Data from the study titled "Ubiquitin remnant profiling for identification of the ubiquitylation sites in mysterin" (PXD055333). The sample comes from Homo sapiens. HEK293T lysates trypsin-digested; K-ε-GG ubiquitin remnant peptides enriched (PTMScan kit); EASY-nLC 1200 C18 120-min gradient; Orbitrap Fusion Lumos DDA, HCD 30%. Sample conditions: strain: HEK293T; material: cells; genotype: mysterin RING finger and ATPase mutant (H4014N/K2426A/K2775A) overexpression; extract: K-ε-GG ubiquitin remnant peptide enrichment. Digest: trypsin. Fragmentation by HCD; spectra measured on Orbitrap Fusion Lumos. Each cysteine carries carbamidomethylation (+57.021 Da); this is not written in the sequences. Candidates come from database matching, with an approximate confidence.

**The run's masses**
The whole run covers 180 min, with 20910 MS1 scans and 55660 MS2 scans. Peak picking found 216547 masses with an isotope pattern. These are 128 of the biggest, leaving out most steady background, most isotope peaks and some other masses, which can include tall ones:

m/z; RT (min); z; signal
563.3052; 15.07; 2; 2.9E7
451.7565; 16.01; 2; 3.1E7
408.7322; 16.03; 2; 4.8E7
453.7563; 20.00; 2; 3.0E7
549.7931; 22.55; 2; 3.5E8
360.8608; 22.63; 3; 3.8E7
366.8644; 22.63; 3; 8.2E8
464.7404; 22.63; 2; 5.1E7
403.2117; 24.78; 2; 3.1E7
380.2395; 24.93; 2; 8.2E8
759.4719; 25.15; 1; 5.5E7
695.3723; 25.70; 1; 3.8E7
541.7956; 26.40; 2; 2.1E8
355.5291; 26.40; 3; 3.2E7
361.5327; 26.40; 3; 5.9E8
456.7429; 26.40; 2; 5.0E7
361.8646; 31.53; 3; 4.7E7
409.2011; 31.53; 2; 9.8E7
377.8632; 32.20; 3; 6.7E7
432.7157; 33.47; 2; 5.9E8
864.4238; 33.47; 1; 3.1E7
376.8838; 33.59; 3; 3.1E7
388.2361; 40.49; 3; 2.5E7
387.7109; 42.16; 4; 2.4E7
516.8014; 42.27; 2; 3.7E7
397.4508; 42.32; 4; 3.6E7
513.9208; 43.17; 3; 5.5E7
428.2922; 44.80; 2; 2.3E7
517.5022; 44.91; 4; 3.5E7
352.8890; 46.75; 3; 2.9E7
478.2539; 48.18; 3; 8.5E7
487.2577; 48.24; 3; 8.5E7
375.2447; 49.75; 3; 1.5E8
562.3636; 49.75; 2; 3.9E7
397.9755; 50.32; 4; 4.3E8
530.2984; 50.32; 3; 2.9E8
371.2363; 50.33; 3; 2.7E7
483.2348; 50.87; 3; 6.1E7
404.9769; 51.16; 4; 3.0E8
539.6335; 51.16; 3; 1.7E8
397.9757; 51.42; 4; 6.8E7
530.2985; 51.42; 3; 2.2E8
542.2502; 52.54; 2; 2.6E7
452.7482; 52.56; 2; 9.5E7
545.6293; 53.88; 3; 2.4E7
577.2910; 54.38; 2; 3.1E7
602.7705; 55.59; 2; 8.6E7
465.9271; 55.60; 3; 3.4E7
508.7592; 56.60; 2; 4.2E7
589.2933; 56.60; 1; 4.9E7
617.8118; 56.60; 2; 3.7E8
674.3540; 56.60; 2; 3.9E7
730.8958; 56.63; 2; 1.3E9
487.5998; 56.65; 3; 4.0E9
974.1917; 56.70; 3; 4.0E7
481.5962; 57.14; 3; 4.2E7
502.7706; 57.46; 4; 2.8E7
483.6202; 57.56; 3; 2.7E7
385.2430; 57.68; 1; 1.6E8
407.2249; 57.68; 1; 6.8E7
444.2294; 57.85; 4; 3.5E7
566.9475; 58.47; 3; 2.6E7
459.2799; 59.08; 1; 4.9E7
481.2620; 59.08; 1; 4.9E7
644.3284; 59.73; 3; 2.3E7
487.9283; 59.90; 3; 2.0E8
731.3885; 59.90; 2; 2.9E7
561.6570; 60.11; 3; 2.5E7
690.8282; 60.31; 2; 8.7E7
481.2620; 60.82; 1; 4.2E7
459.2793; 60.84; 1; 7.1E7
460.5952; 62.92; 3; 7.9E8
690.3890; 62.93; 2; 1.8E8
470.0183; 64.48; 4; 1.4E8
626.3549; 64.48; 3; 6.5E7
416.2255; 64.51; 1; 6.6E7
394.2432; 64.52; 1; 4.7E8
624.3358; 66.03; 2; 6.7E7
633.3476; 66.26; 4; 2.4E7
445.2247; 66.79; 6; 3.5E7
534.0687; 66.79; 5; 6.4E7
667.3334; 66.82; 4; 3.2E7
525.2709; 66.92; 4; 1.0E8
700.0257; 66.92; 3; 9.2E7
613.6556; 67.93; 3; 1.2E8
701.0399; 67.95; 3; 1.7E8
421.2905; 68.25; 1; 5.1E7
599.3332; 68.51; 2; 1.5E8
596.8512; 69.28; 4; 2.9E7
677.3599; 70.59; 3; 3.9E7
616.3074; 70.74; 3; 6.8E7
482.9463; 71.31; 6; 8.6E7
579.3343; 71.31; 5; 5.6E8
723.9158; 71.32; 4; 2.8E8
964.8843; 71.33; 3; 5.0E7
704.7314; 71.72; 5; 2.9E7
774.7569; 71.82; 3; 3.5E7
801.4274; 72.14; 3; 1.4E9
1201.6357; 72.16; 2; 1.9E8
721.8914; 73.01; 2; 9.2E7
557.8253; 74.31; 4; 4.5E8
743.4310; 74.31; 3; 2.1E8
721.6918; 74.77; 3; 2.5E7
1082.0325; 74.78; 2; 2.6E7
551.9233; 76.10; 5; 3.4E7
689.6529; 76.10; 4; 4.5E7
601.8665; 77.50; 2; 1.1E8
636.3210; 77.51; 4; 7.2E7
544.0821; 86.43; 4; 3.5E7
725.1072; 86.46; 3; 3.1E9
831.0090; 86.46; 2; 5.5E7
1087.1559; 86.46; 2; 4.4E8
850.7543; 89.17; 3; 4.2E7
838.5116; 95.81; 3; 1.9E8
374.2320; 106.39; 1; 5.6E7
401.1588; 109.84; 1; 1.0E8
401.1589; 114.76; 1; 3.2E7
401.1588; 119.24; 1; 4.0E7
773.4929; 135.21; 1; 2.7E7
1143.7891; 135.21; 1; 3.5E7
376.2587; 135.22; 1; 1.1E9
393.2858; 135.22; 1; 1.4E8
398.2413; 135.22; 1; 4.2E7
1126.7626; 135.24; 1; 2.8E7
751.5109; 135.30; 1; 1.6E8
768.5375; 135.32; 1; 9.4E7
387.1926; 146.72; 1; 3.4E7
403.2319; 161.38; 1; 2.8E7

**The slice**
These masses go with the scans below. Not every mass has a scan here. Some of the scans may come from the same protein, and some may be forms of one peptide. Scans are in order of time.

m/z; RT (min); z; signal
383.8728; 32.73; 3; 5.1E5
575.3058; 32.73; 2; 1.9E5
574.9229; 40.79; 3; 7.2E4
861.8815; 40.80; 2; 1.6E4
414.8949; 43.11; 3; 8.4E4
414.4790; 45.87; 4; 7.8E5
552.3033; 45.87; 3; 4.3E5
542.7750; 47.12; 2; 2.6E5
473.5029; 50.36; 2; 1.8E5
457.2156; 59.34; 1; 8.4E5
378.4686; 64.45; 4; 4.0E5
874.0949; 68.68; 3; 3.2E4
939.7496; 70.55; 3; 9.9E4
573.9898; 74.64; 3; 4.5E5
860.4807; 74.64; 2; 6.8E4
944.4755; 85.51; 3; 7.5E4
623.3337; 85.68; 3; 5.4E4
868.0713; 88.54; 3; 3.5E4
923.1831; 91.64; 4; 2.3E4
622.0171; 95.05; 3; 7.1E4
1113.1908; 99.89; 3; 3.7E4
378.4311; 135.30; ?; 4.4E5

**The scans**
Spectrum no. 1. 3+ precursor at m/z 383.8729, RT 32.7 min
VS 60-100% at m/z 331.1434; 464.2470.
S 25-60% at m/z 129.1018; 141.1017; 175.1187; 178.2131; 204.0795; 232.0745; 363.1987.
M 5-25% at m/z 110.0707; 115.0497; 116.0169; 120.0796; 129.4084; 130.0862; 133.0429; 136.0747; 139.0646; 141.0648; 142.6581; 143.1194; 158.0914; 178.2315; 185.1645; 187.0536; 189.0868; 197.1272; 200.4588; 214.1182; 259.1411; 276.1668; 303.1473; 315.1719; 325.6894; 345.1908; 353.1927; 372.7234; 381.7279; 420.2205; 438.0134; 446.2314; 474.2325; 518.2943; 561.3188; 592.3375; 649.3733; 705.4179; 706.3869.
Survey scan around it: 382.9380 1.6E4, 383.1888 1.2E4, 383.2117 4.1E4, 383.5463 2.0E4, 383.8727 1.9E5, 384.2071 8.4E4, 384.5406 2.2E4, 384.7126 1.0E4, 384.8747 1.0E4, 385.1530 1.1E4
Peptide call: CAVIK[GG]TSTR
Estimated probability: 0.99
Source protein: 26S proteasome regulatory subunit 6A (PSMC3, P17980)
Ions assigned: 464.2470 = y4, 331.1434 = b3, 363.1987 = y3, 232.0745 = b2, 204.0795 = a2, 175.1187 = y1, 706.3869 = y5, 133.0429 = a1, 303.1473 = a3, 276.1668 = y2, 259.1411 = y2-NH3, 446.2314 = y4-H2O, 158.0914 = y1-NH3, 189.0868 = internal TS, 345.1908 = y3-H2O

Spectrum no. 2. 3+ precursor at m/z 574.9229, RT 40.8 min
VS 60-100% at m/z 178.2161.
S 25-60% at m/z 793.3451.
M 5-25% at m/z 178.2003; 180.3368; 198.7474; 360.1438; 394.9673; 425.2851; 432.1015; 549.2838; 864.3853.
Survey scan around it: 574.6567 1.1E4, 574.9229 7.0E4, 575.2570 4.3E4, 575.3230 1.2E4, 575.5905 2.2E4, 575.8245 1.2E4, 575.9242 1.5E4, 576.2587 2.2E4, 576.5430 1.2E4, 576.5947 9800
Peptide call: MNNEK[GG]QAEDCITR
Estimated probability: 0.90
Source protein: Glutathione S-transferase LANCL1 (LANCL1, O43813)
Ions assigned: 793.3451 = y6, 864.3853 = y7, 549.2838 = y4

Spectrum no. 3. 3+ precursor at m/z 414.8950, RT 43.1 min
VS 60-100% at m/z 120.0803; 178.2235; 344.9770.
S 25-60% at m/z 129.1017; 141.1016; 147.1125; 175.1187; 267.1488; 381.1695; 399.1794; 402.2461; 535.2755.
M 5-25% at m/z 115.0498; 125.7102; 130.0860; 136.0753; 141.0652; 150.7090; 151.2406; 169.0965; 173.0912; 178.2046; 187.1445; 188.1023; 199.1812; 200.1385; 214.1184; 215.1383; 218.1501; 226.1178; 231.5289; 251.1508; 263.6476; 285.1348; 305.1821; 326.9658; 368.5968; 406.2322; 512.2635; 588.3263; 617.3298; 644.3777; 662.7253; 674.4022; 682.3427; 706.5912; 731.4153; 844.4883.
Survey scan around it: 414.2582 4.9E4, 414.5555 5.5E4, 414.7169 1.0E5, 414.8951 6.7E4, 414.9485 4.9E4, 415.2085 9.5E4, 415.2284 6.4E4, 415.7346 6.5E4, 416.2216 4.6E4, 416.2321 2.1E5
Peptide call: HFNISK[GG]NLR
Estimated probability: 0.99
Source protein: Origin recognition complex subunit 4 (ORC4, O43929)
Ions assigned: 120.0803 = F immonium, 402.2461 = y3, 381.1695 = b3-H2O, 399.1794 = b3, 175.1187 = y1, 285.1348 = b2, 844.4883 = y6, 644.3777 = y4, 512.2635 = b4, 731.4153 = y5

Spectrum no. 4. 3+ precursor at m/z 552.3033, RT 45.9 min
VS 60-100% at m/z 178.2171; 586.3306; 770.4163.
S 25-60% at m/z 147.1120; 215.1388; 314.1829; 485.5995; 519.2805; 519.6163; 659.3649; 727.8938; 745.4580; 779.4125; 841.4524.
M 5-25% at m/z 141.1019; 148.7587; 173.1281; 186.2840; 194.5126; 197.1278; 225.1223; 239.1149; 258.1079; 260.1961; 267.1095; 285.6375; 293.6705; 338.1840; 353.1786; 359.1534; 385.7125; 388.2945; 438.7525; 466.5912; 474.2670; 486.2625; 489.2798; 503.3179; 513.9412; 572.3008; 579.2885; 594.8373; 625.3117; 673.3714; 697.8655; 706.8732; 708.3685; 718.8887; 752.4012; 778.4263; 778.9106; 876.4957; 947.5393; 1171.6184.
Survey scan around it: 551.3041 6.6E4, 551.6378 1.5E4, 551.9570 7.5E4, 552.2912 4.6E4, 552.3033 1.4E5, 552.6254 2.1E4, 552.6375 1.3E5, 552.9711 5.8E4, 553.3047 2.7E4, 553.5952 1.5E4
Peptide call: VTHELQAMK[GG]DKIK
Estimated probability: 0.98
Source protein: 26S proteasome regulatory subunit 6A (PSMC3, P17980)
Ions assigned: 586.3306 = y9-NH3++, 485.5995 = y11+++, 727.8938 = y11++, 745.4580 = y5, 519.6163 = y12+++ isotope, 519.2805 = y12+++, 659.3649 = y10++, 779.4125 = b7, 147.1120 = y1, 947.5393 = y7, 876.4957 = y6, 173.1281 = a2, 503.3179 = y4, 338.1840 = b3, 474.2670 = y7++, 778.4263 = y12++, 388.2945 = y3, 708.3685 = b6, 438.7525 = y6++, 594.8373 = y9++, 625.3117 = b10-H2O++, 718.8887 = y11-H2O++, 260.1961 = y2

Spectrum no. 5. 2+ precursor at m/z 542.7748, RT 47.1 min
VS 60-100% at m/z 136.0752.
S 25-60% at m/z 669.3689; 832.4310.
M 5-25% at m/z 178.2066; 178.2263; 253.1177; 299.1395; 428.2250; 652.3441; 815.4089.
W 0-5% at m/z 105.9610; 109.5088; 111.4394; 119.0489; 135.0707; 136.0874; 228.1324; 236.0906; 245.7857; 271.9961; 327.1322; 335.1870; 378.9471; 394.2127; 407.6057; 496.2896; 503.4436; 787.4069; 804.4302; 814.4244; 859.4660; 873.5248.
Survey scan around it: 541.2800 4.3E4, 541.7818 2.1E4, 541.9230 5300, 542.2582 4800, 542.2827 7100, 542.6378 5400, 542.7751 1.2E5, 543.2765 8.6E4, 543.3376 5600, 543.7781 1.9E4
Peptide call: K[GG]ANLQYYA
Estimated probability: 0.90
Source protein: 26S proteasome regulatory subunit 6A (PSMC3, P17980)
Ions assigned: 136.0752 = Y immonium, 832.4310 = b6, 669.3689 = b5, 253.1177 = y2, 815.4089 = b6-NH3, 299.1395 = internal YY-CO, 652.3441 = b5-NH3, 428.2250 = b3, 327.1322 = internal YY, 814.4244 = b6-H2O, 335.1870 = b5++, 228.1324 = internal NL, 804.4302 = a6

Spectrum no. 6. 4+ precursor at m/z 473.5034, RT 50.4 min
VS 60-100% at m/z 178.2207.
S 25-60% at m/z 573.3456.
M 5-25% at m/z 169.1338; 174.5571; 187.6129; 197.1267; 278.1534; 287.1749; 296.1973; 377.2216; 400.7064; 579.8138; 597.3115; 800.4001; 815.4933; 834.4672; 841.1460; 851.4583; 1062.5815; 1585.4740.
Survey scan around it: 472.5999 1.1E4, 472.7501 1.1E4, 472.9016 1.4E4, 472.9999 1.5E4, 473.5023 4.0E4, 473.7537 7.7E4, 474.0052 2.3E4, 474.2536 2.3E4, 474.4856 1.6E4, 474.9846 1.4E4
Peptide call: KAHSVYNFEK[GG]PVVMK
Estimated probability: 0.75
Runners-up: K[GG]AHSVYNFEKPVVMK - 0.10
The fragments leave the site open.
Source protein: Origin recognition complex subunit 4 (ORC4, O43929)
Ions assigned (best match): 573.3456 = y5, 296.1973 = internal PVV, 377.2216 = y3, 278.1534 = y2, 800.4001 = b7, 400.7064 = b7++, 287.1749 = y5++

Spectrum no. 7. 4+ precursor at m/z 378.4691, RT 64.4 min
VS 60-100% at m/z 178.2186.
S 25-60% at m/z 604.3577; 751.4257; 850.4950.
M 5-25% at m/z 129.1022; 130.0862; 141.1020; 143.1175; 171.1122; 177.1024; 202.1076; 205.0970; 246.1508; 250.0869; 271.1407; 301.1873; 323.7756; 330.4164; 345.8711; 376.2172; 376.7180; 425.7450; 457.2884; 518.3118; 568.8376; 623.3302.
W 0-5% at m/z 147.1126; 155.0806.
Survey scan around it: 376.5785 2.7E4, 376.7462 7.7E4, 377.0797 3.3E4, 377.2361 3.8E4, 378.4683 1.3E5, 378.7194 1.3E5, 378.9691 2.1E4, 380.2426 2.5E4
Peptide call: FGLTK[GG]VFFRPGK
Estimated probability: 0.99
Source protein: Unconventional myosin-VI (MYO6, Q9UM54)
Ions assigned: 751.4257 = y6, 604.3577 = y5, 850.4950 = y7, 143.1175 = internal GL-CO, 457.2884 = y4, 205.0970 = b2, 301.1873 = y3, 129.1022 = y1-H2O, 171.1122 = internal GL, 177.1024 = a2, 376.2172 = y6++, 130.0862 = y1-NH3, 155.0806 = internal PG, 147.1126 = y1

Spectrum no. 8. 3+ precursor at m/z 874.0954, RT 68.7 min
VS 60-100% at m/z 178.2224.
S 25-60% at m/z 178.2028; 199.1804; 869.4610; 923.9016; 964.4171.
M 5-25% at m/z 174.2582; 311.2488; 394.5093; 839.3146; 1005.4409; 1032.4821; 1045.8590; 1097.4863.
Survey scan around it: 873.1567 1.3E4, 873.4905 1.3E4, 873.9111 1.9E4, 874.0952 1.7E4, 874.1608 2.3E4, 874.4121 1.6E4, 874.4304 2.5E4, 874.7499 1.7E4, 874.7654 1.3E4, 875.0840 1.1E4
Peptide call: LITGIIYPQNK[GG]DGEPEYNPCGK
Estimated probability: 0.60
Runners-up: another sequence or form - 0.40
Source protein: Calpain-7 (CAPN7, Q9Y6W3), if the peptide is right
Ions assigned: 923.9016 = y15++, 964.4171 = y8, 199.1804 = a2, 1005.4409 = y16++

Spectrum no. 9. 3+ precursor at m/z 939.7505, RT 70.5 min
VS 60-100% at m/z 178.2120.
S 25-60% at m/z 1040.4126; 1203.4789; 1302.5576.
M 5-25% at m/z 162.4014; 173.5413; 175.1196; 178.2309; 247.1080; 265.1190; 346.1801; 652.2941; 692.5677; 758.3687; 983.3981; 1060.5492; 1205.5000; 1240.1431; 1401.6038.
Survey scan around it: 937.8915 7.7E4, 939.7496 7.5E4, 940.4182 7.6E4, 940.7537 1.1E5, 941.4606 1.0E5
Peptide call: YTVEN[Deamidated]GYSTSAK[GG]VVYGDTDSVMCR
Estimated probability: 0.90
Source protein: DNA polymerase delta catalytic subunit (POLD1, P28340)
Ions assigned: 1203.4789 = y10, 1040.4126 = y9, 1302.5576 = y11, 247.1080 = b2-H2O, 346.1801 = b3-H2O, 1401.6038 = y12, 983.3981 = y8, 175.1196 = y1, 652.2941 = y5, 265.1190 = b2

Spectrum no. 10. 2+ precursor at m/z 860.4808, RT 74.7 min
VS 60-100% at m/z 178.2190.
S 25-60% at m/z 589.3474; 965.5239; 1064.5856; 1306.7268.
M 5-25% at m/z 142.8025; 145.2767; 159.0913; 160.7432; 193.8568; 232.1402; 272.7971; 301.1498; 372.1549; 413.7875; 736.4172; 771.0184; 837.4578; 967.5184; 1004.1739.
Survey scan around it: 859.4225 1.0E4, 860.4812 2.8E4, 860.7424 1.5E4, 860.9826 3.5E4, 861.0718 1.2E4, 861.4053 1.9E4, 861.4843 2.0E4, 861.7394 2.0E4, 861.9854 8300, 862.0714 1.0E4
Peptide call: AQTLK[GG]VQTFPFLGR
Estimated probability: 0.99
Source protein: DNA polymerase delta catalytic subunit (POLD1, P28340)
Ions assigned: 1064.5856 = y9, 965.5239 = y8, 589.3474 = y5, 1306.7268 = y10, 301.1498 = b3, 736.4172 = y6, 837.4578 = y7, 967.5184 = b8-NH3, 232.1402 = y2

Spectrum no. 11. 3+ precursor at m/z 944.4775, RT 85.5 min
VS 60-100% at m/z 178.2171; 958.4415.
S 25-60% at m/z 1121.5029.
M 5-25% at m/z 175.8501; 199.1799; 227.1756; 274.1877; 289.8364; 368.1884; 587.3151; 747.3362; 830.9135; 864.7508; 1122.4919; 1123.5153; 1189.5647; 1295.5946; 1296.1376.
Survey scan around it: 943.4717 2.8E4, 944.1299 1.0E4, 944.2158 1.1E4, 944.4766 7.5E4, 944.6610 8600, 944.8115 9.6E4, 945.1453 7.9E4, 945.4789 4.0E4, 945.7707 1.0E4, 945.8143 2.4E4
Peptide call: LLLDNTQIMNALQK[GG]YPNCPTDVR
Estimated probability: 0.90
Source protein: Origin recognition complex subunit 4 (ORC4, O43929)
Ions assigned: 958.4415 = y8, 1121.5029 = y9, 199.1799 = a2, 274.1877 = y2, 227.1756 = b2, 587.3151 = y5

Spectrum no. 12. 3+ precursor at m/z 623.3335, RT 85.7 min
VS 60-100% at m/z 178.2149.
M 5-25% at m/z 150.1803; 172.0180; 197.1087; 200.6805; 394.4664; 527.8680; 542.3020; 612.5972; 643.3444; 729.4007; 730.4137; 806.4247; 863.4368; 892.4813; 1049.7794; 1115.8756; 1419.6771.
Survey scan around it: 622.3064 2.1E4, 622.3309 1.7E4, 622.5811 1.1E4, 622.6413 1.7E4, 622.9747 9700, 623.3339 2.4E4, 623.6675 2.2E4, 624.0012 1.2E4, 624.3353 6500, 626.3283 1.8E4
Peptide call: FHAFLLYLGYTPQAAR
Estimated probability: 0.90
Source protein: FH1/FH2 domain-containing protein 1 (FHOD1, Q9Y613)
Ions assigned: 863.4368 = y8, 542.3020 = y5, 729.4007 = b6, 892.4813 = b7, 643.3444 = y6, 806.4247 = y7

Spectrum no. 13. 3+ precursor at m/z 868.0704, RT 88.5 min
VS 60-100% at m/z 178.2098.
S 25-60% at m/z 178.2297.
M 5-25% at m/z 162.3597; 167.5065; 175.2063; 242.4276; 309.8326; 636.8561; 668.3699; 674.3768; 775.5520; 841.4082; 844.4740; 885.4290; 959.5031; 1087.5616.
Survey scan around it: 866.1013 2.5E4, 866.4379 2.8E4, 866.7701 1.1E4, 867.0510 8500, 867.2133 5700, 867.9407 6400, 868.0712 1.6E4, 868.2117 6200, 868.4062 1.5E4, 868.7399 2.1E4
Peptide call: [Gln->pyro-Glu]-QEK[GG]MATVWDEAEQDGIGEEVLK
Estimated probability: 0.60
Runners-up: another sequence or form - 0.40
Source protein: 26S proteasome regulatory subunit 6A (PSMC3, P17980), if the peptide is right
Ions assigned: 674.3768 = y6, 959.5031 = y9, 844.4740 = y8, 885.4290 = b7, 1087.5616 = y10

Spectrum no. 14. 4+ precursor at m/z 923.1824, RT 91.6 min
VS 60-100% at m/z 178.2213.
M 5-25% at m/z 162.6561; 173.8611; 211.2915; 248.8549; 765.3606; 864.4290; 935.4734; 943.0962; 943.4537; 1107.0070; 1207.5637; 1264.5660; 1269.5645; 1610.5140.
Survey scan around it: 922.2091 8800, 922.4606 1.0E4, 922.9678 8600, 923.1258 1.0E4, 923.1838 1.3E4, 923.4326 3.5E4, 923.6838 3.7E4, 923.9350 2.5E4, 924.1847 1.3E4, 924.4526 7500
Peptide call: GLATFCLDK[GG]DALRDEYDDLSDLNAVQM[Oxidation]ESVR
Estimated probability: 0.60
Runners-up: another sequence or form - 0.40
Source protein: Membrane-associated progesterone receptor component 2 (PGRMC2, O15173), if the peptide is right
Ions assigned: 864.4290 = y7, 765.3606 = y6, 1264.5660 = b21++, 1107.0070 = b18++, 935.4734 = y8

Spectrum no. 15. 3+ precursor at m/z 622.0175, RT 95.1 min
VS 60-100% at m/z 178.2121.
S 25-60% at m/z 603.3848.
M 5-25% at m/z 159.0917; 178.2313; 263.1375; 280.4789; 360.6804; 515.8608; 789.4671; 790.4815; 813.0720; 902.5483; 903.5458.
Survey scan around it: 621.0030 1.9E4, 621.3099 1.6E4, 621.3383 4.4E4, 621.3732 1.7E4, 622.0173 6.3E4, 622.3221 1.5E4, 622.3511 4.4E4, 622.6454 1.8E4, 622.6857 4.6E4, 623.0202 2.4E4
Peptide call: NETYVLK[GG]LWPLFVK
Estimated probability: 0.60
Runners-up: another sequence or form - 0.40
Source protein: Telomere-associated protein RIF1 (RIF1, Q5UIP0), if the peptide is right
Ions assigned: 603.3848 = y5, 159.0917 = W immonium, 789.4671 = y6, 902.5483 = y7

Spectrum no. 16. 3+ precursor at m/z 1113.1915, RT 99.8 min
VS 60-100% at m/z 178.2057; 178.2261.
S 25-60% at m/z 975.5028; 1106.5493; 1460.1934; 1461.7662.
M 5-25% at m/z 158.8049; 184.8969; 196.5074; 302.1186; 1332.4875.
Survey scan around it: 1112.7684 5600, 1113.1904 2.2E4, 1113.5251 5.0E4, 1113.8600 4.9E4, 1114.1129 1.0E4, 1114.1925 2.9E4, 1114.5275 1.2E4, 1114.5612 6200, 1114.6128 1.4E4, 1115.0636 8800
Peptide call: M[Oxidation]ATVWDEAEQDGIGEEVLK[GG]MSTEEIIQR
Estimated probability: 0.60
Runners-up: another sequence or form - 0.40
Source protein: 26S proteasome regulatory subunit 6A (PSMC3, P17980), if the peptide is right
Ions assigned: 1106.5493 = y9, 975.5028 = y8, 1461.7662 = y11, 1460.1934 = y24++, 1332.4875 = b12-NH3, 302.1186 = b3-H2O

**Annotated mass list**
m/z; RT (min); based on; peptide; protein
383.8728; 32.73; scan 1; CAVIK[GG]TSTR; PSMC3
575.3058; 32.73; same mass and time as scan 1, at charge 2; CAVIK[GG]TSTR; PSMC3
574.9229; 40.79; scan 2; MNNEK[GG]QAEDCITR; LANCL1
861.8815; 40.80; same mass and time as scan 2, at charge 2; MNNEK[GG]QAEDCITR; LANCL1
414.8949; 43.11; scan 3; HFNISK[GG]NLR; ORC4
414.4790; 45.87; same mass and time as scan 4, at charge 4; VTHELQAMK[GG]DKIK; PSMC3
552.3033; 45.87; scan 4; VTHELQAMK[GG]DKIK; PSMC3
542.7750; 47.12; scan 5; K[GG]ANLQYYA; PSMC3
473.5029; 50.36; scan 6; KAHSVYNFEK[GG]PVVMK (site uncertain); ORC4
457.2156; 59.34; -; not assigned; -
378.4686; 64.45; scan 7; FGLTK[GG]VFFRPGK; MYO6
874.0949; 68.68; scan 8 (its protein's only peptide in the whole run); LITGIIYPQNK[GG]DGEPEYNPCGK (uncertain); CAPN7, if the peptide is right (rests on one peptide)
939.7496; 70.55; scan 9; YTVEN[Deamidated]GYSTSAK[GG]VVYGDTDSVMCR; POLD1
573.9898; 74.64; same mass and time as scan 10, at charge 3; AQTLK[GG]VQTFPFLGR; POLD1
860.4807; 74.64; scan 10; AQTLK[GG]VQTFPFLGR; POLD1
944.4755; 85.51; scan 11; LLLDNTQIMNALQK[GG]YPNCPTDVR; ORC4
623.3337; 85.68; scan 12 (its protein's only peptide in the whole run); FHAFLLYLGYTPQAAR; FHOD1 (rests on one peptide)
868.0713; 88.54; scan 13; [Gln->pyro-Glu]-QEK[GG]MATVWDEAEQDGIGEEVLK (uncertain); PSMC3, if the peptide is right
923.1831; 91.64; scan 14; GLATFCLDK[GG]DALRDEYDDLSDLNAVQM[Oxidation]ESVR (uncertain); PGRMC2, if the peptide is right
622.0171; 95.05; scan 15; NETYVLK[GG]LWPLFVK (uncertain); RIF1, if the peptide is right
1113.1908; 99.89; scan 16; M[Oxidation]ATVWDEAEQDGIGEEVLK[GG]MSTEEIIQR (uncertain); PSMC3, if the peptide is right
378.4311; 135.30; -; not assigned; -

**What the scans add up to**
- Scans 1, 4 and 5: 3 peptides of 26S proteasome regulatory subunit 6A (PSMC3, P17980). These scans cover residues 62-74, 121-129 and 432-439 of its 439 residues. Scans 13 and 16 may belong here too.
- Scans 3, 6 and 11: 3 peptides of Origin recognition complex subunit 4 (ORC4, O43929). These scans cover residues 269-277, 360-374 and 404-426 of its 436 residues.
- Scans 9 and 10: 2 peptides of DNA polymerase delta catalytic subunit (POLD1, P28340). These scans cover residues 410-423 and 739-762 of its 1107 residues.